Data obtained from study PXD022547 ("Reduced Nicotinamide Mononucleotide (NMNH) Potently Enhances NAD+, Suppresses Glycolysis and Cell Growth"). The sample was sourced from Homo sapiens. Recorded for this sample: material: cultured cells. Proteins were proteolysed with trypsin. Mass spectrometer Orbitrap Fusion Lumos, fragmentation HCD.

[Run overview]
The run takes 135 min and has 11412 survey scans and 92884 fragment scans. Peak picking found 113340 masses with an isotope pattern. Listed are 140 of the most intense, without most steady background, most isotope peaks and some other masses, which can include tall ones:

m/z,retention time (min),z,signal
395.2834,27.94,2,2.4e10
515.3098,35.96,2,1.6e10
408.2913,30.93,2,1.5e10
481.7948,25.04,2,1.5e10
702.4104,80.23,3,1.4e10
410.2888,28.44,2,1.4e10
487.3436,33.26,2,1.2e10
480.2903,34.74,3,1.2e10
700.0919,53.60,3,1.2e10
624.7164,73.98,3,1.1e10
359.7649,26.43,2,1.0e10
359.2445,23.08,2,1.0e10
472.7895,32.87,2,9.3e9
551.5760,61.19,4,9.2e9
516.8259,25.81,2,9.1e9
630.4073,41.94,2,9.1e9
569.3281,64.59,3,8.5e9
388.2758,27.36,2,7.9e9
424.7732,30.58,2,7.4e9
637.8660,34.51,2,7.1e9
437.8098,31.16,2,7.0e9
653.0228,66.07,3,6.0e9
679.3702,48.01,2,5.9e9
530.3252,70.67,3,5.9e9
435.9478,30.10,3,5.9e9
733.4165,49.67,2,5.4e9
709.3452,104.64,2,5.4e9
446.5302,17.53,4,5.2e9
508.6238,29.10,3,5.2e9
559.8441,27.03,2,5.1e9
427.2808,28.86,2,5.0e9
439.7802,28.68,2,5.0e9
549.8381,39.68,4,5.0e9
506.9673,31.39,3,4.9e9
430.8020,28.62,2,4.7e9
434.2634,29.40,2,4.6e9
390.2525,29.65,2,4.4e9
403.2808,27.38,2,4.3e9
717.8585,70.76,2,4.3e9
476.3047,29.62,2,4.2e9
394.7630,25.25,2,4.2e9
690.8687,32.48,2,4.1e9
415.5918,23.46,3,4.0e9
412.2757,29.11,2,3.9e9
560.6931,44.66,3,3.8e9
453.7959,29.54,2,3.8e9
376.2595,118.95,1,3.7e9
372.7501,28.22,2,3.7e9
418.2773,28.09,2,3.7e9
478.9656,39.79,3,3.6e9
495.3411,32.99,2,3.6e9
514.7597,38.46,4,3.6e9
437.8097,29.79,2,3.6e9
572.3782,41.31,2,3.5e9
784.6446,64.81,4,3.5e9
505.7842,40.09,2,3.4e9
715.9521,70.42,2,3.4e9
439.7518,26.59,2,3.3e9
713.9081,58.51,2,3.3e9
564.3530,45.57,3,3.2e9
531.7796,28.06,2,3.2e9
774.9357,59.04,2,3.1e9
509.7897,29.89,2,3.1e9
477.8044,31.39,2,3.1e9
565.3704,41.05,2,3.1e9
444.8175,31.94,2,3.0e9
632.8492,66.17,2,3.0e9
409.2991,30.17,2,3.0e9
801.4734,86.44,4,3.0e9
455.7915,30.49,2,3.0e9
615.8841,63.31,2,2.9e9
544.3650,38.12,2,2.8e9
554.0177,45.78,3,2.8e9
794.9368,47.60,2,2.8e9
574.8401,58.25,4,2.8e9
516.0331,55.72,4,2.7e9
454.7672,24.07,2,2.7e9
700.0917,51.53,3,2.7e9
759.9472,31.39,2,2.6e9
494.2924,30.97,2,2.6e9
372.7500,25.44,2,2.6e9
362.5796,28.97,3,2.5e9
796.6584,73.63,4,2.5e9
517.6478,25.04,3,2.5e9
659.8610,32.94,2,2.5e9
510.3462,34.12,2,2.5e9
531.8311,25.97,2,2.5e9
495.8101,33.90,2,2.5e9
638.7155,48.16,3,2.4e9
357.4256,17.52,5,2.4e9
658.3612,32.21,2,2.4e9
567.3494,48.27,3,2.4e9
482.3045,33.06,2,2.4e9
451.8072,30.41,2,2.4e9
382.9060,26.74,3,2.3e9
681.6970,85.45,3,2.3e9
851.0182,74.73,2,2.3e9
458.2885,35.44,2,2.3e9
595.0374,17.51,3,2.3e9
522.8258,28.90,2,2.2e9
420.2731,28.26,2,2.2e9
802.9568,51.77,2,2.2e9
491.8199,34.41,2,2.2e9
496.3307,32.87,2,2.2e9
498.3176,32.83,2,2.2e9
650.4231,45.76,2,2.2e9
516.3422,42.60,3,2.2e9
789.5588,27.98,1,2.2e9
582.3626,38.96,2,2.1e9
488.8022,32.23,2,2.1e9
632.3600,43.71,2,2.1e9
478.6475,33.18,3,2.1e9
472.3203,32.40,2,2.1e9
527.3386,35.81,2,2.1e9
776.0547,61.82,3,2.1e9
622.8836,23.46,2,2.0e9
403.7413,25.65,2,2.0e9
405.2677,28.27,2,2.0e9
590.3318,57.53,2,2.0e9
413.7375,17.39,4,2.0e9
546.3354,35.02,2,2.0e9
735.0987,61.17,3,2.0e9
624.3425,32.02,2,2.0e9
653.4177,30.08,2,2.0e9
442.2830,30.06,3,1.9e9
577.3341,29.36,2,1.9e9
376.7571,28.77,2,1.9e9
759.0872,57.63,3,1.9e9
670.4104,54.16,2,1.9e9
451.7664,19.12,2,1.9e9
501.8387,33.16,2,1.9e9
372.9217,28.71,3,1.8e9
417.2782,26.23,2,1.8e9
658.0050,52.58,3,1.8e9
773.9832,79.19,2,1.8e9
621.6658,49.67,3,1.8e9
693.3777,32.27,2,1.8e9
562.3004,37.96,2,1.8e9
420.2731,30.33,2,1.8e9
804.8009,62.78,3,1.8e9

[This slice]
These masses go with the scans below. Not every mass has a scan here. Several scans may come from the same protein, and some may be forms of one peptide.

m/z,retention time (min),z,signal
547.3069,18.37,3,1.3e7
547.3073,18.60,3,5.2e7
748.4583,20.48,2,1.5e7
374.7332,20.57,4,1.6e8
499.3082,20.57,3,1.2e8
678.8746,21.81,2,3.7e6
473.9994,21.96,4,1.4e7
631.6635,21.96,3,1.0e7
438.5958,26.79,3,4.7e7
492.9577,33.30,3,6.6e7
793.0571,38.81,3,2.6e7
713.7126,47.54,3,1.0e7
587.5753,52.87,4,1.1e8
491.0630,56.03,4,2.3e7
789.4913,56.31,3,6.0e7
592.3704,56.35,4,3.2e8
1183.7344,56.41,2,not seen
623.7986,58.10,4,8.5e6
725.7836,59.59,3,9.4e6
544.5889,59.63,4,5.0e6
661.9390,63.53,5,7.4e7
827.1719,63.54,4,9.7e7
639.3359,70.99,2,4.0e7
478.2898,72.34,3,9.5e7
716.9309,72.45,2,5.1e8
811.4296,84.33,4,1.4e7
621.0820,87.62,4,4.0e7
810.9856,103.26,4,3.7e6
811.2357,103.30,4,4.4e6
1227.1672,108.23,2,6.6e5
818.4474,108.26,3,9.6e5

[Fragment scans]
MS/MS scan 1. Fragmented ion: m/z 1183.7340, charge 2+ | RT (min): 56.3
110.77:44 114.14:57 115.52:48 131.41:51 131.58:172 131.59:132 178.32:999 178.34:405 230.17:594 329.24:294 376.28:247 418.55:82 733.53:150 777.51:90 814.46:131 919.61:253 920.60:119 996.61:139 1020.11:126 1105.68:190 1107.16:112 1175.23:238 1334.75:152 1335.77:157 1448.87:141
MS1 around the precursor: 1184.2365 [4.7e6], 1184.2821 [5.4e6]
Assignments:
m/z 230.17: whole tag
m/z 329.24: b1
m/z 376.28: y1
m/z 733.53: y2
m/z 814.46: b5
m/z 919.61: y3
m/z 1175.23: parent-NH3^2
Plausible peptides:
#1 [+229.1629]-VINEEYK[+229.1629]IWK[+229.1629]K[+229.1629]	near certain
From: Histone-binding protein RBBP7 (RBBP7, Q16576) (or a close relative)

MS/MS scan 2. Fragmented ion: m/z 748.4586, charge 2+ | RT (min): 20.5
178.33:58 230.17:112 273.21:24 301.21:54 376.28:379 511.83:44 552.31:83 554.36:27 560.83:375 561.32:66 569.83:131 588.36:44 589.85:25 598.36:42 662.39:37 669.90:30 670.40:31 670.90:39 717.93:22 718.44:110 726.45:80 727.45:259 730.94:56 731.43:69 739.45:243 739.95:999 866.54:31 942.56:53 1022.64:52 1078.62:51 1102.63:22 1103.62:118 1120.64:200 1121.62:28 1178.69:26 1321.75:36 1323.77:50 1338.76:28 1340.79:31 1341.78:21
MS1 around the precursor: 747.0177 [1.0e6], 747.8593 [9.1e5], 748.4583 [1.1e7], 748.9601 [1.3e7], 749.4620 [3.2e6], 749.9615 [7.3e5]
Assignments:
m/z 230.17: whole tag
m/z 273.21: a1
m/z 301.21: b1
m/z 376.28: y1
m/z 552.31: b8-NH3^2
m/z 554.36: b3
m/z 560.83: b8^2
m/z 588.36: y3
m/z 589.85: y8-NH3^2
m/z 598.36: y8^2
m/z 726.45: y4-H2O
m/z 739.45: parent-H2O^2
m/z 739.95: parent-NH3^2
m/z 942.56: y6
m/z 1102.63: b8-H2O
m/z 1103.62: b8-NH3
m/z 1120.64: b8
m/z 1178.69: y8-NH3
Plausible peptides:
#1 [+229.1629]-APRPTRPDK[+229.1629]	very likely
From: Large ribosomal subunit protein eL15 (RPL15, P61313)

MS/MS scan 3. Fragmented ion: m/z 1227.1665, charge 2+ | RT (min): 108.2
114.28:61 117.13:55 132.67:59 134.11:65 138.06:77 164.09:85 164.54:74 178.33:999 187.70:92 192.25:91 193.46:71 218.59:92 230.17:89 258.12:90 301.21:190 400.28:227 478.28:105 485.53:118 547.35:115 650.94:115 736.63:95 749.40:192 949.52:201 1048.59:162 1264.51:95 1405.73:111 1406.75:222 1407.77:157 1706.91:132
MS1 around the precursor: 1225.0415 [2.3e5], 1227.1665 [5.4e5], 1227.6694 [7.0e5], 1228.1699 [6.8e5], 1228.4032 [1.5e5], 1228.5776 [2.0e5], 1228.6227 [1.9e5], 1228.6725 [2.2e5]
Assignments:
m/z 230.17: whole tag
m/z 301.21: b1
m/z 400.28: b2
m/z 478.28: y4
m/z 547.35: b3
m/z 749.40: b5
m/z 949.52: b7
m/z 1048.59: b8
m/z 1405.73: y13
Plausible peptides:
#1 [+229.1629]-AVFSDSLVPALEAFGLEGVFR	very likely
From: 2',5'-phosphodiesterase 12 (PDE12, Q6L8Q7)

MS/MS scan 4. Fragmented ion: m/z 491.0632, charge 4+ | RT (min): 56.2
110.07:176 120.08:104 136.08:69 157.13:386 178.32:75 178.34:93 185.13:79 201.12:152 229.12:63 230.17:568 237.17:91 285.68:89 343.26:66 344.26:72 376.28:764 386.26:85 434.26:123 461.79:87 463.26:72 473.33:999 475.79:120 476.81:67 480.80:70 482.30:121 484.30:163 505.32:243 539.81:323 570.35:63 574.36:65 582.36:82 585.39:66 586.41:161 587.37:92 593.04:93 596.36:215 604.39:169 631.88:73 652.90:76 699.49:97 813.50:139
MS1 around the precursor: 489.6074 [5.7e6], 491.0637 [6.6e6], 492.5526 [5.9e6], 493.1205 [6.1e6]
Assignments:
m/z 110.07: imm H
m/z 157.13: a2
m/z 185.13: b2
m/z 201.12: int LD-CO
m/z 229.12: int LD
m/z 230.17: whole tag
m/z 237.17: y2^2
m/z 376.28: y1
m/z 473.33: y2
m/z 585.39: int NLK[+229.1629]
m/z 586.41: y3
m/z 593.04: y11^3
m/z 631.88: b9^2
m/z 699.49: y4
Plausible peptides:
#1 ALDLNLK[+229.1629]HQILPK[+229.1629]	likely
From: Cytochrome b-c1 complex subunit 7 (UQCRB, P14927), if the peptide is right

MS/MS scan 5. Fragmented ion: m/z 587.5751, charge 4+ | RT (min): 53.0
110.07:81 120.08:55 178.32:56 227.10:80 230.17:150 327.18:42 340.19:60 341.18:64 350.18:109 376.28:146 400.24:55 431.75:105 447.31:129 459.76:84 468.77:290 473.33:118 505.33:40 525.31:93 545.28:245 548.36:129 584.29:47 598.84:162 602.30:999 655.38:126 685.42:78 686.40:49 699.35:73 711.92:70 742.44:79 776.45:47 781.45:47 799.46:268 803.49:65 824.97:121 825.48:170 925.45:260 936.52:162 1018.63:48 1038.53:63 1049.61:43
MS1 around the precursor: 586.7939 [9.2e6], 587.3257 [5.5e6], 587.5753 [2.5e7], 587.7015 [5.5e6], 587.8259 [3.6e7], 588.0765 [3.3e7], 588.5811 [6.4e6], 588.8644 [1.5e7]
Assignments:
m/z 110.07: imm H
m/z 120.08: imm F
m/z 227.10: int PE
m/z 230.17: whole tag
m/z 340.19: int PEL
m/z 376.28: y1
m/z 400.24: y6^2
m/z 447.31: y2
m/z 459.76: y7-H2O^2
m/z 468.77: y7^2
m/z 525.31: y8^2
m/z 545.28: b3
m/z 548.36: y3
m/z 584.29: b4-H2O
m/z 598.84: y9^2
m/z 602.30: b4
m/z 655.38: y10^2
m/z 685.42: y4
m/z 699.35: b5
m/z 711.92: y11^2
m/z 742.44: y5
m/z 776.45: y12^2
m/z 781.45: y6-H2O
m/z 799.46: y6
m/z 824.97: y13^2
m/z 825.48: y13^2 isotope
m/z 925.45: b7
m/z 936.52: y7
m/z 1038.53: b8
m/z 1049.61: y8
Plausible peptides:
#1 [+229.1629]-AEDGPPELLFIHGGHTAK[+229.1629]	near certain
From: Histone-binding protein RBBP7 (RBBP7, Q16576) (or a close relative)

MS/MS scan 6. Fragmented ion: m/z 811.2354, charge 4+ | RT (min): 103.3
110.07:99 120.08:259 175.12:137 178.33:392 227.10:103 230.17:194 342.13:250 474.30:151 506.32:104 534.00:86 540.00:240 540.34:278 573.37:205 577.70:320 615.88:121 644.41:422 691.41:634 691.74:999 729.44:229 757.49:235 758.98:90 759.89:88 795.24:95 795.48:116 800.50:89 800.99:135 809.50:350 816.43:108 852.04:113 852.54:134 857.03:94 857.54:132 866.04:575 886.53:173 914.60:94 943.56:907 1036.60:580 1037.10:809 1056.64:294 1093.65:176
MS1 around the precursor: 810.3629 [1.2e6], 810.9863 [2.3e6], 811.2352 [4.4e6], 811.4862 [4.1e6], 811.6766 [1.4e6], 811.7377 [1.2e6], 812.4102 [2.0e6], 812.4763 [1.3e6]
Assignments:
m/z 175.12: y1
m/z 227.10: int PE
m/z 230.17: whole tag
m/z 342.13: int PED
m/z 474.30: y4
m/z 506.32: b7^3
m/z 540.00: b8^3
m/z 540.34: b8^3 isotope
m/z 573.37: y5
m/z 577.70: b9^3
m/z 644.41: y6
m/z 691.41: b12^3
m/z 691.74: b12^3 isotope
m/z 757.49: y7
m/z 758.98: b7^2
m/z 800.50: b8-H2O^2
m/z 800.99: b8-NH3^2
m/z 809.50: b8^2
m/z 857.03: b9-H2O^2
m/z 857.54: b9-NH3^2
m/z 866.04: b9^2
m/z 886.53: y8
m/z 914.60: b4
m/z 943.56: y9
m/z 1036.60: b12^2
m/z 1037.10: b12^2 isotope
m/z 1056.64: y10
Plausible peptides:
#1 [+229.1629]-K[+229.1629]VLDK[+229.1629]NMTIPEDILGEIAVSIVR as its M+1 isotope	near certain
From: Dual specificity mitogen-activated protein kinase kinase 3 (MAP2K3, P46734)

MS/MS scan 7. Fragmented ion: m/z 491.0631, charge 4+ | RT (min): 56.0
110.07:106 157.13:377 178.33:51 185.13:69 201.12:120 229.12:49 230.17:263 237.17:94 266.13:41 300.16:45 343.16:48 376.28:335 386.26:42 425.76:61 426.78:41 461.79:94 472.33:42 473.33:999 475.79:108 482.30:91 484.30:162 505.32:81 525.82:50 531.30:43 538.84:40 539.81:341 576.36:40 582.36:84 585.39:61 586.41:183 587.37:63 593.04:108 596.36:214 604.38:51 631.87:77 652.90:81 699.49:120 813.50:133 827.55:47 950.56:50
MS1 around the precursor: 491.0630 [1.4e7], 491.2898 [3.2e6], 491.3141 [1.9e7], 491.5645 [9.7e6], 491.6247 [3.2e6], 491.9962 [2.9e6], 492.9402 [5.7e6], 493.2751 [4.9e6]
Assignments:
m/z 110.07: imm H
m/z 157.13: a2
m/z 185.13: b2
m/z 201.12: int LD-CO
m/z 229.12: int LD
m/z 230.17: whole tag
m/z 237.17: y2^2
m/z 266.13: int HQ
m/z 300.16: b3
m/z 343.16: int DLN
m/z 376.28: y1
m/z 473.33: y2
m/z 585.39: int NLK[+229.1629]
m/z 586.41: y3
m/z 593.04: y11^3
m/z 631.87: b9^2
m/z 699.49: y4
m/z 827.55: y5
Plausible peptides:
#1 ALDLNLK[+229.1629]HQILPK[+229.1629]	near certain
From: Cytochrome b-c1 complex subunit 7 (UQCRB, P14927)

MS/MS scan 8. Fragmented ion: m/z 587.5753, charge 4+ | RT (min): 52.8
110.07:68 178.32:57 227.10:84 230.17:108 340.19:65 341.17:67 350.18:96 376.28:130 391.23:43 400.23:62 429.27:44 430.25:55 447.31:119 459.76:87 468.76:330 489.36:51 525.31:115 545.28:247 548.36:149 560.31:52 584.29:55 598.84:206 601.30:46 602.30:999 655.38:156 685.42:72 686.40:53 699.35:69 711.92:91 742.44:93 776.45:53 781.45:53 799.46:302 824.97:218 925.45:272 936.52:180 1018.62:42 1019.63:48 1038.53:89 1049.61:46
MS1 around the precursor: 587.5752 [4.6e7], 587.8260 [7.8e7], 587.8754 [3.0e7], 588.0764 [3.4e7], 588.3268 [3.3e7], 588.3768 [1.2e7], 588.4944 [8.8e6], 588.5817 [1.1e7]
The same precursor as scan 5 and at about the same time. Shared peaks include scan 5's y7^2, y8, y8^2, y9^2, y10^2, y11^2, y12^2 and y13^2.
Assignments:
m/z 110.07: imm H
m/z 227.10: int PE
m/z 230.17: whole tag
m/z 340.19: int PEL
m/z 376.28: y1
m/z 391.23: y6-H2O^2
m/z 400.23: y6^2
m/z 430.25: b2
m/z 447.31: y2
m/z 459.76: y7-H2O^2
m/z 468.76: y7^2
m/z 525.31: y8^2
m/z 545.28: b3
m/z 548.36: y3
m/z 584.29: b4-H2O
m/z 598.84: y9^2
m/z 602.30: b4
m/z 655.38: y10^2
m/z 685.42: y4
m/z 699.35: b5
m/z 711.92: y11^2
m/z 742.44: y5
m/z 776.45: y12^2
m/z 781.45: y6-H2O
m/z 799.46: y6
m/z 824.97: y13^2
m/z 925.45: b7
m/z 936.52: y7
m/z 1038.53: b8
m/z 1049.61: y8
Plausible peptides:
#1 [+229.1629]-AEDGPPELLFIHGGHTAK[+229.1629]	near certain
From: Histone-binding protein RBBP7 (RBBP7, Q16576) (or a close relative)

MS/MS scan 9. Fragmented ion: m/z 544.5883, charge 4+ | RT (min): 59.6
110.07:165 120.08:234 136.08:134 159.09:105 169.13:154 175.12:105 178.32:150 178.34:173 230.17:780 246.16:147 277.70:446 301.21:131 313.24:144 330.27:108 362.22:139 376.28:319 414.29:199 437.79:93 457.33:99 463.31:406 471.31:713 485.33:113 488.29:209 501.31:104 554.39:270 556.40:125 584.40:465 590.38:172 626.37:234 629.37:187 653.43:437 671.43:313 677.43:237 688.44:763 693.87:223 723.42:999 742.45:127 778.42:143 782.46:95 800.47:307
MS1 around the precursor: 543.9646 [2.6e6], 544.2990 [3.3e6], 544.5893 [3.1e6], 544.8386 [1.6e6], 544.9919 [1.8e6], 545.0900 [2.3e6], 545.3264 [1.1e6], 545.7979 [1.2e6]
Assignments:
m/z 136.08: imm Y
m/z 230.17: whole tag
m/z 301.21: b1
m/z 362.22: y4^2
m/z 376.28: y1
m/z 414.29: b2
m/z 457.33: int VK[+229.1629]
m/z 463.31: y2
m/z 471.31: b3
m/z 554.39: int PVK[+229.1629]
m/z 556.40: a4
m/z 584.40: b4
m/z 590.38: y6^2
m/z 626.37: y3
m/z 671.43: b5
m/z 677.43: b9^2
m/z 688.44: y8^2
m/z 723.42: y4
m/z 782.46: b6-H2O
m/z 800.47: b6
Plausible peptides:
#1 [+229.1629]-AIGISEPVK[+229.1629]VPYSK[+229.1629]	near certain
From: General transcription factor II-I repeat domain-containing protein 1 (GTF2IRD1, Q9UHL9)

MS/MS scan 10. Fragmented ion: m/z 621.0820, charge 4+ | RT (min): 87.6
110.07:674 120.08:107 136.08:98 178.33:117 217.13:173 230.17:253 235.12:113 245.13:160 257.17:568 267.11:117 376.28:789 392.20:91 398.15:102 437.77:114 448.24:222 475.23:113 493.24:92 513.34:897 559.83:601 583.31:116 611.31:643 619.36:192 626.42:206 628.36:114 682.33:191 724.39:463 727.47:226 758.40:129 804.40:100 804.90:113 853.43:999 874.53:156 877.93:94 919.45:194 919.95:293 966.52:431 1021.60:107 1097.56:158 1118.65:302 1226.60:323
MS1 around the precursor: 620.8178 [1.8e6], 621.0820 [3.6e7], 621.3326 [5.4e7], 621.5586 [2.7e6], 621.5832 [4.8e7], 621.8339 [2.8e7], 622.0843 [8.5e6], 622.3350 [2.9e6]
Assignments:
m/z 110.07: imm H
m/z 120.08: imm F
m/z 136.08: imm Y
m/z 217.13: int PF-CO
m/z 230.17: whole tag
m/z 235.12: int HP
m/z 245.13: int PF
m/z 257.17: y2^2
m/z 267.11: int EH
m/z 376.28: y1
m/z 392.20: int PFF
m/z 398.15: int MEH
m/z 437.77: y5^2
m/z 448.24: b2
m/z 493.24: int PFFT
m/z 513.34: y2
m/z 559.83: y7^2
m/z 583.31: a3
m/z 611.31: b3
m/z 619.36: y8-H2O^2
m/z 626.42: y3
m/z 628.36: y8^2
m/z 682.33: b9^2
m/z 724.39: b4
m/z 727.47: y4
m/z 758.40: y10^2
m/z 804.40: b11^2
m/z 804.90: b11^2 isotope
m/z 853.43: b5
m/z 874.53: y5
m/z 877.93: b12^2
m/z 919.45: b13-H2O^2
m/z 919.95: b13-H2O^2 isotope
m/z 966.52: b6
m/z 1021.60: y6
m/z 1097.56: b7
m/z 1118.65: y7
m/z 1226.60: b8
Plausible peptides:
#1 [+229.1629]-MSYLELMEHPFFTLHK[+229.1629]	near certain
From: Dual specificity mitogen-activated protein kinase kinase 3 (MAP2K3, P46734)

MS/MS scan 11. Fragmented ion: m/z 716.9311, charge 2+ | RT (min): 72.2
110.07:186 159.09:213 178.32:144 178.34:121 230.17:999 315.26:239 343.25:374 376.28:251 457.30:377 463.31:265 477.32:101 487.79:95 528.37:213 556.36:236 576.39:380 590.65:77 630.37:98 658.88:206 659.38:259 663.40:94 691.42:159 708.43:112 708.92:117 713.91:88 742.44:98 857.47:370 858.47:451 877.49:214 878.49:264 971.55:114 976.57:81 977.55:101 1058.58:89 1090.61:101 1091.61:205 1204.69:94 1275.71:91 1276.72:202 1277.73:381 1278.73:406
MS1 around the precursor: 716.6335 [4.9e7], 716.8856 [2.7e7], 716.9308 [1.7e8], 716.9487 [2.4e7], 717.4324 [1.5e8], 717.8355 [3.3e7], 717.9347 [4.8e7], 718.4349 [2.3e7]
Assignments:
m/z 159.09: imm W
m/z 230.17: whole tag
m/z 315.26: a1
m/z 343.25: b1
m/z 376.28: y1
m/z 457.30: b2
m/z 463.31: y2
m/z 528.37: a3
m/z 556.36: b3
m/z 576.39: y3
m/z 691.42: y4
m/z 708.43: parent-NH3^2
m/z 742.44: b4
m/z 857.47: b5
m/z 877.49: y5
m/z 976.57: y6
m/z 1090.61: y7
Plausible peptides:
#1 [+229.1629]-LNVWDLSK[+229.1629]	near certain
From: Histone-binding protein RBBP7 (RBBP7, Q16576) (or a close relative)

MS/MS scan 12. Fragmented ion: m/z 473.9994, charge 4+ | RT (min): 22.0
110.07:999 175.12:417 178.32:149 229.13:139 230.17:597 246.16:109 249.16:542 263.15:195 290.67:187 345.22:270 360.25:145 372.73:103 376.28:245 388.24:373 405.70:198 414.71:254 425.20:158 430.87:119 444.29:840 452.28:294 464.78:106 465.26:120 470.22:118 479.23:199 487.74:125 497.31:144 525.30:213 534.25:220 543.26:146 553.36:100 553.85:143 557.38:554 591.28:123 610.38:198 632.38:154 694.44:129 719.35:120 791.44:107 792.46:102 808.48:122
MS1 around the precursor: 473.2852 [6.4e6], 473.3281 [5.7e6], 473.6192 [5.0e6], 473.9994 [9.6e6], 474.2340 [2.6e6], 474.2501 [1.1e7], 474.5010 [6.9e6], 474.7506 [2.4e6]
Assignments:
m/z 110.07: imm H
m/z 175.12: y1
m/z 229.13: y2-NH3
m/z 230.17: whole tag
m/z 246.16: y2
m/z 263.15: b3^2
m/z 345.22: y3
m/z 360.25: a2
m/z 388.24: b2
m/z 405.70: b6-H2O^2
m/z 414.71: b6^2
m/z 444.29: y4
m/z 470.22: b7-H2O^2
m/z 479.23: b7^2
m/z 525.30: b3
m/z 534.25: b8-H2O^2
m/z 543.26: b8^2
m/z 557.38: y5
m/z 591.28: b9-H2O^2
m/z 694.44: y6
m/z 791.44: y7-NH3
m/z 808.48: y7
Plausible peptides:
#1 [+229.1629]-GTHTSDEQNHLVVAR	near certain
From: Histone-binding protein RBBP7 (RBBP7, Q16576)

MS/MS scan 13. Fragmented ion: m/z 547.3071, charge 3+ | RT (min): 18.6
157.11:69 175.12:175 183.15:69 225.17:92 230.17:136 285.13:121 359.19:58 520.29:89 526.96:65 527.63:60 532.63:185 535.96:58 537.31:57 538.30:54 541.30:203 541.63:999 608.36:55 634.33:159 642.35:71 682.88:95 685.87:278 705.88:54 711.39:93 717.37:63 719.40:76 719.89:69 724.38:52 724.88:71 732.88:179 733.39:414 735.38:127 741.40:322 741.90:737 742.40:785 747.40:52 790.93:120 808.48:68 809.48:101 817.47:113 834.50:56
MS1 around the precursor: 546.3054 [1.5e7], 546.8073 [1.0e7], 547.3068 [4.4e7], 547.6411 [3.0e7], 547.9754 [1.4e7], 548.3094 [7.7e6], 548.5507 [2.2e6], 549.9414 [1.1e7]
Assignments:
m/z 157.11: y1-H2O
m/z 175.12: y1
m/z 230.17: whole tag
m/z 359.19: b6-H2O^2
m/z 520.29: b4
m/z 541.30: parent-H2O^3
m/z 541.63: parent-NH3^3
m/z 634.33: b5
m/z 642.35: y9^2
m/z 682.88: b10^2
m/z 685.87: y10^2
m/z 717.37: b6-H2O
m/z 735.38: b6
m/z 742.40: y11^2
m/z 817.47: y5-NH3
m/z 834.50: y5
Plausible peptides:
#1 RLSYNTASNK[+229.1629]TR	near certain
From: Large ribosomal subunit protein eL34 (RPL34, P49207)

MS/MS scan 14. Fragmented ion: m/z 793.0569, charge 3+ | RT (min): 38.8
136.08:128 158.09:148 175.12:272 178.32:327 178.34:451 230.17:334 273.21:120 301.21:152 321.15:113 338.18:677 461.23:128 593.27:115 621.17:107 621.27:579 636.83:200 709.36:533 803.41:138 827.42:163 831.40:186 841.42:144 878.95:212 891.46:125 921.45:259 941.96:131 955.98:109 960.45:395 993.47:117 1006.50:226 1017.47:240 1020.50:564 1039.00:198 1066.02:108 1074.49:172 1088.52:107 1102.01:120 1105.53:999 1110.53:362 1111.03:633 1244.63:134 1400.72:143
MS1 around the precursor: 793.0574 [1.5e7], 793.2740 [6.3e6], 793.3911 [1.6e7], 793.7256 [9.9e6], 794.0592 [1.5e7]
Assignments:
m/z 136.08: imm Y
m/z 158.09: y1-NH3
m/z 175.12: y1
m/z 230.17: whole tag
m/z 273.21: a1
m/z 301.21: b1
m/z 321.15: y2-NH3
m/z 338.18: y2
m/z 461.23: b2
m/z 593.27: a3
m/z 621.27: b3
m/z 636.83: b9^2
m/z 709.36: y12^2
m/z 803.41: a5
m/z 831.40: b5
m/z 841.42: b13^2
m/z 878.95: y15^2
m/z 921.45: y7
m/z 955.98: b15^2
m/z 960.45: b6
m/z 1017.47: b7
m/z 1020.50: b16^2
m/z 1039.00: y17^2
m/z 1088.52: y9-NH3
m/z 1102.01: b17^2
m/z 1105.53: y9
Plausible peptides:
#1 [+229.1629]-AC[+57.0215]C[+57.0215]PLEGVRPSPQQTEYR	near certain
From: tRNA (uracil-5-)-methyltransferase homolog A (TRMT2A, Q8IZ69)

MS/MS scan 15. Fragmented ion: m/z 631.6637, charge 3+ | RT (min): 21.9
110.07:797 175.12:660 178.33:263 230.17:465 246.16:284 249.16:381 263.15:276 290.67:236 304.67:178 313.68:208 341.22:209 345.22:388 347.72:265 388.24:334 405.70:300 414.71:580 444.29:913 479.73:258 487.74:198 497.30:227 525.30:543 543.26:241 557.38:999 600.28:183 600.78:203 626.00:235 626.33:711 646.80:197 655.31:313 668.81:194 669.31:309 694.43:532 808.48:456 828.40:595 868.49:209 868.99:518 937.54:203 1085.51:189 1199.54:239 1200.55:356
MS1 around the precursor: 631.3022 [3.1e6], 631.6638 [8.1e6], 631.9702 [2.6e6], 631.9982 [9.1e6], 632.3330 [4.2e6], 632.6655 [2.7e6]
Same neutral mass as scan 12, in a different charge state and at about the same time. Recurring here: scan 12's b8^2, y1, y2, y3, y4, y5, y6 and y7.
Assignments:
m/z 110.07: imm H
m/z 175.12: y1
m/z 230.17: whole tag
m/z 246.16: y2
m/z 263.15: b3^2
m/z 304.67: b4-H2O^2
m/z 313.68: b4^2
m/z 345.22: y3
m/z 347.72: y6^2
m/z 388.24: b2
m/z 405.70: b6-H2O^2
m/z 414.71: b6^2
m/z 444.29: y4
m/z 497.30: a3
m/z 525.30: b3
m/z 543.26: b8^2
m/z 557.38: y5
m/z 600.28: b9^2
m/z 600.78: b9^2 isotope
m/z 668.81: b10^2
m/z 669.31: b10^2 isotope
m/z 694.43: y6
m/z 808.48: y7
m/z 828.40: b6
m/z 1085.51: b8
m/z 1199.54: b9
Plausible peptides:
#1 [+229.1629]-GTHTSDEQNHLVVAR	near certain
From: Histone-binding protein RBBP7 (RBBP7, Q16576)

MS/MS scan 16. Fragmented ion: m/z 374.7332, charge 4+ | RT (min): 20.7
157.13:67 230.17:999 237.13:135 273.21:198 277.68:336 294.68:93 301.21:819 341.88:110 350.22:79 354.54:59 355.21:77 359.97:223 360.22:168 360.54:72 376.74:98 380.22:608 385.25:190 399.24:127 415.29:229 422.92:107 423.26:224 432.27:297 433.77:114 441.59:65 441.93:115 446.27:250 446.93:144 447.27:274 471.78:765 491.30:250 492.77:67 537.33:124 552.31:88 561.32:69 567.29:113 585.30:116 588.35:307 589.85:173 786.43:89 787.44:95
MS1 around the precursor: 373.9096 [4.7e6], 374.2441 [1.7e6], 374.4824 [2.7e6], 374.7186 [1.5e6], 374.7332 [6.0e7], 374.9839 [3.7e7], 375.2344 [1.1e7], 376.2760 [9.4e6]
Assignments:
m/z 230.17: whole tag
m/z 273.21: a1
m/z 277.68: b3^2
m/z 294.68: y3^2
m/z 301.21: b1
m/z 355.21: int RPT
m/z 376.74: b5^2
m/z 399.24: y8^3
m/z 423.26: y5^2
m/z 446.27: b6-NH3^2
m/z 471.78: y6^2
m/z 491.30: y2
m/z 537.33: b3-NH3
m/z 552.31: b8-NH3^2
m/z 567.29: int PTRPD
m/z 588.35: y3
m/z 589.85: y8-NH3^2
Plausible peptides:
#1 [+229.1629]-APRPTRPDK[+229.1629]	near certain
From: Large ribosomal subunit protein eL15 (RPL15, P61313)

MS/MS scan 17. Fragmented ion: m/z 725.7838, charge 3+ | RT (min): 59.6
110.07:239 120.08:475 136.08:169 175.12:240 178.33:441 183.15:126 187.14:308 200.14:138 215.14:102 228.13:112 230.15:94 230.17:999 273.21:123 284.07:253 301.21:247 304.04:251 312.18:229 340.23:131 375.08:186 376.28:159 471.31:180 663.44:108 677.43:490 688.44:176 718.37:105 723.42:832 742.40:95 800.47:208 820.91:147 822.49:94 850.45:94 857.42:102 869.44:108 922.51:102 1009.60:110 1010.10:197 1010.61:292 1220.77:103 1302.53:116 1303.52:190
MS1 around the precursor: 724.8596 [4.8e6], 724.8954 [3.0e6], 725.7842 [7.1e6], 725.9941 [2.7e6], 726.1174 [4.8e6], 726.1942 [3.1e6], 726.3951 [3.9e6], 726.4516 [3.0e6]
Same neutral mass as scan 9, in a different charge state and at about the same time. The peaks in common include that scan's b1, b3, b6, b9^2, y1, y4 and y8^2.
Assignments:
m/z 136.08: imm Y
m/z 230.17: whole tag
m/z 273.21: a1
m/z 301.21: b1
m/z 376.28: y1
m/z 471.31: b3
m/z 677.43: b9^2
m/z 688.44: y8^2
m/z 723.42: y4
m/z 800.47: b6
m/z 822.49: y5
Plausible peptides:
#1 [+229.1629]-AIGISEPVK[+229.1629]VPYSK[+229.1629]	very likely
From: General transcription factor II-I repeat domain-containing protein 1 (GTF2IRD1, Q9UHL9)

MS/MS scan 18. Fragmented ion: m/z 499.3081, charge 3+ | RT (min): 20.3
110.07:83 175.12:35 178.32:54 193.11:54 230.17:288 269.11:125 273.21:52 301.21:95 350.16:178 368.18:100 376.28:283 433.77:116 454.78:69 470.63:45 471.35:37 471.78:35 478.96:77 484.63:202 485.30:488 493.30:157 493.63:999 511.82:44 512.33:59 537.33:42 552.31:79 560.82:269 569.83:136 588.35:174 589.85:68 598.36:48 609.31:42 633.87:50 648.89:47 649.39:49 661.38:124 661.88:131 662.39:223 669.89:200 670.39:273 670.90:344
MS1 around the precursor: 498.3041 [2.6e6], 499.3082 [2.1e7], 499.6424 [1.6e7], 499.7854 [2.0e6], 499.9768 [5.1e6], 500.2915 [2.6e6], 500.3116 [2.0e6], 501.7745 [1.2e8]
Same neutral mass as scan 2, in a different charge state and at about the same time. The peaks in common include scan 2's b1, b8^2, y1, y3 and y8^2.
Assignments:
m/z 230.17: whole tag
m/z 273.21: a1
m/z 301.21: b1
m/z 376.28: y1
m/z 454.78: b6^2
m/z 471.78: y6^2
m/z 493.30: parent-H2O^3
m/z 493.63: parent-NH3^3
m/z 537.33: b3-NH3
m/z 552.31: b8-NH3^2
m/z 560.82: b8^2
m/z 588.35: y3
m/z 589.85: y8-NH3^2
m/z 598.36: y8^2
Plausible peptides:
#1 [+229.1629]-APRPTRPDK[+229.1629]	near certain
From: Large ribosomal subunit protein eL15 (RPL15, P61313)

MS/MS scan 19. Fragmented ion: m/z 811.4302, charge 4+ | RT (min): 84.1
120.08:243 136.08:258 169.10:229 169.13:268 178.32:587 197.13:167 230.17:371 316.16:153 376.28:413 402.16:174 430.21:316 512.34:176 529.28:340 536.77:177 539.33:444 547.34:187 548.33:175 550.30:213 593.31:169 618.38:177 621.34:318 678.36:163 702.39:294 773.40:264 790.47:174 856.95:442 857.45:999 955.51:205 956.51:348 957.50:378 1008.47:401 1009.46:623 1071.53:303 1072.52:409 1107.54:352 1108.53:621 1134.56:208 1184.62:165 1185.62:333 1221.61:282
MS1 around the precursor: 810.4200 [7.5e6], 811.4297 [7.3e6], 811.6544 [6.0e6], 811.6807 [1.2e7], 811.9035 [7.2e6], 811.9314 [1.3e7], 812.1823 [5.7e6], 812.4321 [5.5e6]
Assignments:
m/z 230.17: whole tag
m/z 376.28: y1
m/z 1072.52: b8
m/z 1185.62: b9
Plausible peptides:
#1 [+229.1629]-EEAVAEDVLNVDAWQDGAVLQIGDVK[+229.1629] as its M+1 isotope	toss-up
From: 2',5'-phosphodiesterase 12 (PDE12, Q6L8Q7), if the peptide is right

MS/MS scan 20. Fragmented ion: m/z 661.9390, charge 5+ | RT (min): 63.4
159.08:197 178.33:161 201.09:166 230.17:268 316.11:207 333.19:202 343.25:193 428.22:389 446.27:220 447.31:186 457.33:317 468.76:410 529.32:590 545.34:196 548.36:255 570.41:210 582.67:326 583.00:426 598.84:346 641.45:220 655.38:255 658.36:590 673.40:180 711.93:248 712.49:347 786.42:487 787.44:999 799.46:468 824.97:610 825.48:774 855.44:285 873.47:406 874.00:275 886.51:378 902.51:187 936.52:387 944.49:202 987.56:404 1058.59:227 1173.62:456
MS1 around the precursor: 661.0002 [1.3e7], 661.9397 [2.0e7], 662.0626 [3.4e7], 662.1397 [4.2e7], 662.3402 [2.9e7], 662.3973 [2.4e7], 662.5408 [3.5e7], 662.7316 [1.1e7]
Against scan 8, this peptide measures about 958.39 Da heavier. The peaks in common include scan 8's y3, y6, y7, y7^2, y9^2, y10^2, y11^2 and y13^2.
Assignments:
m/z 159.08: int SA
m/z 201.09: int AE
m/z 230.17: whole tag
m/z 316.11: int GEE
m/z 343.25: b1
m/z 447.31: y2
m/z 468.76: y7^2
m/z 529.32: b3
m/z 548.36: y3
m/z 582.67: y14^3
m/z 583.00: y14^3 isotope
m/z 598.84: y9^2
m/z 655.38: y10^2
m/z 658.36: b4
m/z 711.93: y11^2
m/z 786.42: b5
m/z 799.46: y6
m/z 824.97: y13^2
m/z 825.48: y13^2 isotope
m/z 855.44: b6-H2O
m/z 936.52: y7
m/z 944.49: b7
Plausible peptides:
#1 [+229.1629]-IGEEQSAEDAEDGPPELLFIHGGHTAK[+229.1629]	near certain
From: Histone-binding protein RBBP7 (RBBP7, Q16576)

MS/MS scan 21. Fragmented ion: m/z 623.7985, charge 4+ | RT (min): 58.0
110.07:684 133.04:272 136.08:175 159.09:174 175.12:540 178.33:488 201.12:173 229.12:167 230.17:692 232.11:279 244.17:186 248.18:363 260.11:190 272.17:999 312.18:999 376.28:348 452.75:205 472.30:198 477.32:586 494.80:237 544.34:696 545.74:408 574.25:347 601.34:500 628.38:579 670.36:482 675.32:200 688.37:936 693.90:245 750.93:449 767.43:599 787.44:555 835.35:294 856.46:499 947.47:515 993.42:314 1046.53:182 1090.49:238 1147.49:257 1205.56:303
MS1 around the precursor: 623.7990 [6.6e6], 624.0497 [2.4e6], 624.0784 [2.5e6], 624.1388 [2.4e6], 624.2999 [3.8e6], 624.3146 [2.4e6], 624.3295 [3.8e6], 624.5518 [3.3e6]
Assignments:
m/z 110.07: imm H
m/z 133.04: imm C(cam)
m/z 175.12: y1
m/z 201.12: int VE-CO
m/z 229.12: int VE
m/z 230.17: whole tag
m/z 232.11: int VC[+57.0215]-CO
m/z 260.11: int VC[+57.0215]
m/z 312.18: y2
m/z 472.30: b2
m/z 545.74: y9^2
m/z 574.25: y10^2
m/z 601.34: b3
m/z 670.36: b4-H2O
m/z 675.32: y5
m/z 688.37: b4
m/z 787.44: b5
m/z 835.35: y6
m/z 947.47: b6
m/z 993.42: y8
m/z 1046.53: b7
m/z 1147.49: y10
Plausible peptides:
#1 [+229.1629]-ELESVC[+57.0215]VVEAGPGTC[+57.0215]TFDHR	near certain
From: 2',5'-phosphodiesterase 12 (PDE12, Q6L8Q7)

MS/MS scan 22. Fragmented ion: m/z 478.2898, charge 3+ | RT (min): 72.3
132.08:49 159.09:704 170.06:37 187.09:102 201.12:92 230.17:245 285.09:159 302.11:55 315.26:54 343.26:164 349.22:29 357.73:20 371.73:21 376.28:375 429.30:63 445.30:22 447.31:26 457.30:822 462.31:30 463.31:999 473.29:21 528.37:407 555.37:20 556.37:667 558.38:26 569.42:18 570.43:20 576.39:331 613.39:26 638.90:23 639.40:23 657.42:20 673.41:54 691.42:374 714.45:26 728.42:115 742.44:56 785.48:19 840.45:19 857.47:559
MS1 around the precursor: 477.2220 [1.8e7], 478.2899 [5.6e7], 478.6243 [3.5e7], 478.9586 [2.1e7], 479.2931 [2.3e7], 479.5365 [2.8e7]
Same neutral mass as scan 11, at another charge and at about the same time. Shared peaks include scan 11's b2, b3, b4, b5, y1, y2, y3 and y4.
Assignments:
m/z 159.09: imm W
m/z 201.12: int LS
m/z 230.17: whole tag
m/z 302.11: int WD
m/z 315.26: a1
m/z 343.26: b1
m/z 376.28: y1
m/z 429.30: a2
m/z 445.30: y2-H2O
m/z 457.30: b2
m/z 463.31: y2
m/z 528.37: a3
m/z 556.37: b3
m/z 558.38: y3-H2O
m/z 576.39: y3
m/z 673.41: y4-H2O
m/z 691.42: y4
m/z 714.45: a4
m/z 742.44: b4
m/z 840.45: b5-NH3
m/z 857.47: b5
Plausible peptides:
#1 [+229.1629]-LNVWDLSK[+229.1629]	near certain
From: Histone-binding protein RBBP7 (RBBP7, Q16576) (or a close relative)

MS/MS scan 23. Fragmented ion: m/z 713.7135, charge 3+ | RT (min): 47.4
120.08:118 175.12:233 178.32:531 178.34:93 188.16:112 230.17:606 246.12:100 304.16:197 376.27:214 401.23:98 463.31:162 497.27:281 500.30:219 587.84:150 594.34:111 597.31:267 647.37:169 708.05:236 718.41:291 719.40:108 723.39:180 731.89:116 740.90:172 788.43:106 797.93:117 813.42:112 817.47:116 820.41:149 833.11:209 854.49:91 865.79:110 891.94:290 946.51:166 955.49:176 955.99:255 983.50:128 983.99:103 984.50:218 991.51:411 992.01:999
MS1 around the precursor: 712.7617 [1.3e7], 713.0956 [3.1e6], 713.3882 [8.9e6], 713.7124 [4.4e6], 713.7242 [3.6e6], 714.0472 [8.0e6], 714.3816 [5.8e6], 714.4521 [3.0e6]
Assignments:
m/z 120.08: imm F
m/z 230.17: whole tag
m/z 376.27: y1
m/z 401.23: b2
m/z 463.31: y2
m/z 497.27: y6^2
m/z 500.30: b3
m/z 594.34: y3
m/z 597.31: y8^2
m/z 647.37: b4
m/z 708.05: parent-NH3^3
m/z 718.41: b5
m/z 723.39: y4
m/z 817.47: b6
m/z 820.41: y12^2
m/z 946.51: b7
Plausible peptides:
#1 [+229.1629]-GNVFAVEAENREMSK[+229.1629]	near certain
From: 3'-5' RNA helicase YTHDC2 (YTHDC2, Q9H6S0)

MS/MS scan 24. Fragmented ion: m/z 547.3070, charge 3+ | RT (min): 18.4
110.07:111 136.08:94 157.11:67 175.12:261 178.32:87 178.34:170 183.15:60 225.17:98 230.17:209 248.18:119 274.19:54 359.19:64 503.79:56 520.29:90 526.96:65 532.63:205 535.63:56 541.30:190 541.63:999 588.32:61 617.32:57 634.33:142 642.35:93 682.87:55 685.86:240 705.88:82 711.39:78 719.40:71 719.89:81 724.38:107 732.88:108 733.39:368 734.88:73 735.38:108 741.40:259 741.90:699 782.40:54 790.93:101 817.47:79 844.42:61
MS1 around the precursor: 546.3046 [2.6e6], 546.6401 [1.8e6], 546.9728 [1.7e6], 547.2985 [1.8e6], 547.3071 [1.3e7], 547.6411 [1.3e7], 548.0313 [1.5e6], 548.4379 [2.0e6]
Same precursor as scan 13 and at about the same time. Recurring here: scan 13's b4, b5, b6, b10^2, y1, y9^2 and y10^2.
Assignments:
m/z 136.08: imm Y
m/z 157.11: y1-H2O
m/z 175.12: y1
m/z 230.17: whole tag
m/z 359.19: b6-H2O^2
m/z 503.79: y7^2
m/z 520.29: b4
m/z 541.30: parent-H2O^3
m/z 541.63: parent-NH3^3
m/z 634.33: b5
m/z 642.35: y9^2
m/z 682.87: b10^2
m/z 685.86: y10^2
m/z 735.38: b6
m/z 817.47: y5-NH3
Plausible peptides:
#1 RLSYNTASNK[+229.1629]TR	near certain
From: Large ribosomal subunit protein eL34 (RPL34, P49207)

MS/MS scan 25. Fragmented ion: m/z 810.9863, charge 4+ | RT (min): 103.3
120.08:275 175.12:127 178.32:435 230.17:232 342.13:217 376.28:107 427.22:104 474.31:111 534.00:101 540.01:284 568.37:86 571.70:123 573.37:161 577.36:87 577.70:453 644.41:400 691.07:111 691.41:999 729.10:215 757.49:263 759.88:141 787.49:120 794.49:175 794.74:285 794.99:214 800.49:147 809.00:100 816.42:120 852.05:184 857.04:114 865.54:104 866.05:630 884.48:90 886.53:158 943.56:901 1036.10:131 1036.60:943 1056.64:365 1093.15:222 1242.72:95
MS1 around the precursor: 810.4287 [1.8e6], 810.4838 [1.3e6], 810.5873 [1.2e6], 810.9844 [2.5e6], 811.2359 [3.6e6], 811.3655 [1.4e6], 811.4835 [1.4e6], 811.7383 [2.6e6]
Assignments:
m/z 175.12: y1
m/z 230.17: whole tag
m/z 342.13: int PED
m/z 474.31: y4
m/z 540.01: b8^3
m/z 573.37: y5
m/z 577.70: b9^3
m/z 644.41: y6
m/z 691.41: b12^3
m/z 729.10: b13^3
m/z 757.49: y7
m/z 800.49: b8-H2O^2
m/z 857.04: b9-H2O^2
m/z 866.05: b9^2
m/z 886.53: y8
m/z 943.56: y9
m/z 1036.60: b12^2
m/z 1056.64: y10
m/z 1093.15: b13^2
m/z 1242.72: b16^2
Plausible peptides:
#1 [+229.1629]-K[+229.1629]VLDK[+229.1629]NMTIPEDILGEIAVSIVR	near certain
From: Dual specificity mitogen-activated protein kinase kinase 3 (MAP2K3, P46734)

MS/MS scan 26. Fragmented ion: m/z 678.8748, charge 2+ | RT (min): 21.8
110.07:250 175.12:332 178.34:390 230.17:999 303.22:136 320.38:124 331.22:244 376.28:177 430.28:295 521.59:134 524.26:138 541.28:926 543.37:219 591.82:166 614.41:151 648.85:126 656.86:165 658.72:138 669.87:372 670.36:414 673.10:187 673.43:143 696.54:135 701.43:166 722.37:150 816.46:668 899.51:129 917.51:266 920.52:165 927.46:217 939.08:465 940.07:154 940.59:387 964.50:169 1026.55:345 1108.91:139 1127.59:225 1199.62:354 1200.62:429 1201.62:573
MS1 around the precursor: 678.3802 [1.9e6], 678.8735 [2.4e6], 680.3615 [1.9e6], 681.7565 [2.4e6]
Assignments:
m/z 110.07: imm H
m/z 175.12: y1
m/z 230.17: whole tag
m/z 303.22: a1
m/z 331.22: b1
m/z 430.28: b2
m/z 524.26: y4-NH3
m/z 541.28: y4
m/z 543.37: b3
m/z 591.82: b9^2
m/z 614.41: b4
m/z 669.87: parent-H2O^2
m/z 670.36: parent-NH3^2
m/z 816.46: b6
m/z 899.51: b7-H2O
m/z 917.51: b7
m/z 927.46: y8
Plausible peptides:
#1 [+229.1629]-TVLASDTHQR	near certain
From: WD repeat-containing protein 26 (WDR26, Q9H7D7)

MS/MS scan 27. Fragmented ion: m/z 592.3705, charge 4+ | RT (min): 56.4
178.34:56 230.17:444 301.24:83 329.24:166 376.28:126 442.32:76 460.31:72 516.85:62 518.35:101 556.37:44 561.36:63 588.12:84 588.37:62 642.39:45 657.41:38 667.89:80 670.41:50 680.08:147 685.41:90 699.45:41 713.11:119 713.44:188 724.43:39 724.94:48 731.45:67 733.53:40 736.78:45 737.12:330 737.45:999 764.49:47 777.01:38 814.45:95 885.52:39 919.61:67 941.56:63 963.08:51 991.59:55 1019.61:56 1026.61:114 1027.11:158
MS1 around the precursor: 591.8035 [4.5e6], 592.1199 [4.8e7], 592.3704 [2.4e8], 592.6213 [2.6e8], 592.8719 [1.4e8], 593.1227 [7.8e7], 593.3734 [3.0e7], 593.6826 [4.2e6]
Same neutral mass as scan 1, in a different charge state and at about the same time. Recurring here: that scan's b1, b5, y1, y2 and y3.
Assignments:
m/z 230.17: whole tag
m/z 301.24: a1
m/z 329.24: b1
m/z 376.28: y1
m/z 442.32: b2
m/z 460.31: y3^2
m/z 516.85: y4^2
m/z 518.35: y6^3
m/z 556.37: b3
m/z 561.36: y7^3
m/z 588.12: parent-NH3^4
m/z 588.37: parent-NH3^4 isotope
m/z 642.39: y9^3
m/z 657.41: a4
m/z 667.89: b7^2
m/z 680.08: y10^3
m/z 685.41: b4
m/z 724.43: b8^2
m/z 724.94: b8^2 isotope
m/z 733.53: y2
m/z 777.01: y6^2
m/z 814.45: b5
m/z 919.61: y3
m/z 963.08: y9^2
Plausible peptides:
#1 [+229.1629]-VINEEYK[+229.1629]IWK[+229.1629]K[+229.1629]	near certain
From: Histone-binding protein RBBP7 (RBBP7, Q16576) (or a close relative)

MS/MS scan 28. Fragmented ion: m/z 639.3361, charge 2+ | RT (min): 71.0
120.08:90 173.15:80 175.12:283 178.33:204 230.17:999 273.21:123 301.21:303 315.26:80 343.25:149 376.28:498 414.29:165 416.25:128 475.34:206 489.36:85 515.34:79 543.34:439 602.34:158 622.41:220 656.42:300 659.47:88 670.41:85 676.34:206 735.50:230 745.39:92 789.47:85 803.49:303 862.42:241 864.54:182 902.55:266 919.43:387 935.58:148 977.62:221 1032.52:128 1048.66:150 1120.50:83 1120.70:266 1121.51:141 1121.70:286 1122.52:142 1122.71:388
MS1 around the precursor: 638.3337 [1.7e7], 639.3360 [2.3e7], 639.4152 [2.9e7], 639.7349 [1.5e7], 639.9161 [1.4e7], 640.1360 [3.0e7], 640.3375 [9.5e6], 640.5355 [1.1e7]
Assignments:
m/z 175.12: y1
m/z 230.17: whole tag
m/z 416.25: b1
m/z 602.34: y5
m/z 676.34: b3
m/z 862.42: b4
m/z 919.43: b5
m/z 1032.52: b6
Plausible peptides:
#1 [+229.1629]-WMEWGLAR	near certain
From: Up-regulator of cell proliferation (URGCP, Q8TCY9)

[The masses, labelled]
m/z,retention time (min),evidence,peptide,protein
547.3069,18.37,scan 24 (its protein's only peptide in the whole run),RLSYNTASNK[+229.1629]TR,RPL34 (rests on one peptide)
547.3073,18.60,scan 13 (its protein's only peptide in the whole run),RLSYNTASNK[+229.1629]TR,RPL34 (rests on one peptide)
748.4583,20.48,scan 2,[+229.1629]-APRPTRPDK[+229.1629],RPL15
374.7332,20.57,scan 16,[+229.1629]-APRPTRPDK[+229.1629],RPL15
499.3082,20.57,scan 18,[+229.1629]-APRPTRPDK[+229.1629],RPL15
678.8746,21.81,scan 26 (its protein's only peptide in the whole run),[+229.1629]-TVLASDTHQR,WDR26 (rests on one peptide)
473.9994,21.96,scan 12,[+229.1629]-GTHTSDEQNHLVVAR,RBBP7
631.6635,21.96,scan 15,[+229.1629]-GTHTSDEQNHLVVAR,RBBP7
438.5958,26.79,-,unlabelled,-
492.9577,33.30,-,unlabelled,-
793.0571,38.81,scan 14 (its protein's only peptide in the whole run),[+229.1629]-AC[+57.0215]C[+57.0215]PLEGVRPSPQQTEYR,TRMT2A (rests on one peptide)
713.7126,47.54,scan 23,[+229.1629]-GNVFAVEAENREMSK[+229.1629],YTHDC2
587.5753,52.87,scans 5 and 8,[+229.1629]-AEDGPPELLFIHGGHTAK[+229.1629],RBBP7 (or a close relative)
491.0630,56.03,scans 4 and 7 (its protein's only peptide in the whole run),ALDLNLK[+229.1629]HQILPK[+229.1629],UQCRB (rests on one peptide)
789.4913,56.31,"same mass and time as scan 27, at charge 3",[+229.1629]-VINEEYK[+229.1629]IWK[+229.1629]K[+229.1629],RBBP7 (or a close relative)
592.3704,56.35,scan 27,[+229.1629]-VINEEYK[+229.1629]IWK[+229.1629]K[+229.1629],RBBP7 (or a close relative)
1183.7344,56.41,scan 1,[+229.1629]-VINEEYK[+229.1629]IWK[+229.1629]K[+229.1629],RBBP7 (or a close relative)
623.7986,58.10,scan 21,[+229.1629]-ELESVC[+57.0215]VVEAGPGTC[+57.0215]TFDHR,PDE12
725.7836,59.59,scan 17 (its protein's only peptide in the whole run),[+229.1629]-AIGISEPVK[+229.1629]VPYSK[+229.1629],GTF2IRD1 (rests on one peptide)
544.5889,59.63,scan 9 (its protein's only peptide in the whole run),[+229.1629]-AIGISEPVK[+229.1629]VPYSK[+229.1629],GTF2IRD1 (rests on one peptide)
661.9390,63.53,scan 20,[+229.1629]-IGEEQSAEDAEDGPPELLFIHGGHTAK[+229.1629],RBBP7
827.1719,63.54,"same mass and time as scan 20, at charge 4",[+229.1629]-IGEEQSAEDAEDGPPELLFIHGGHTAK[+229.1629],RBBP7
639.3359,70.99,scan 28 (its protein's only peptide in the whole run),[+229.1629]-WMEWGLAR,URGCP (rests on one peptide)
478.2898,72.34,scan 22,[+229.1629]-LNVWDLSK[+229.1629],RBBP7 (or a close relative)
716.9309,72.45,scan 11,[+229.1629]-LNVWDLSK[+229.1629],RBBP7 (or a close relative)
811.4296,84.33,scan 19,[+229.1629]-EEAVAEDVLNVDAWQDGAVLQIGDVK[+229.1629] as its M+1 isotope (uncertain),"PDE12, if the peptide is right"
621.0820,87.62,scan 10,[+229.1629]-MSYLELMEHPFFTLHK[+229.1629],MAP2K3
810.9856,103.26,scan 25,[+229.1629]-K[+229.1629]VLDK[+229.1629]NMTIPEDILGEIAVSIVR,MAP2K3
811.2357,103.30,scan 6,[+229.1629]-K[+229.1629]VLDK[+229.1629]NMTIPEDILGEIAVSIVR as its M+1 isotope,MAP2K3
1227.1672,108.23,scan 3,[+229.1629]-AVFSDSLVPALEAFGLEGVFR,PDE12
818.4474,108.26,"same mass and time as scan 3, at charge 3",[+229.1629]-AVFSDSLVPALEAFGLEGVFR,PDE12

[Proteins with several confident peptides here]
- Scans 1, 5, 8, 11, 12, 15, 20, 22 and 27: 5 peptides of Histone-binding protein RBBP7 (RBBP7, Q16576). These scans cover residues 15-25, 68-82 and 341-375 of its 425 residues. 3 of the peptides could also come from a close relative.
- Scans 3 and 21: 2 peptides of 2',5'-phosphodiesterase 12 (PDE12, Q6L8Q7). These scans cover residues 263-282 and 355-375 of its 609 residues. Scan 19 may belong here too.
- Scans 6, 10 and 25: 2 peptides of Dual specificity mitogen-activated protein kinase kinase 3 (MAP2K3, P46734). These scans cover residues 153-175 and 314-329 of its 347 residues.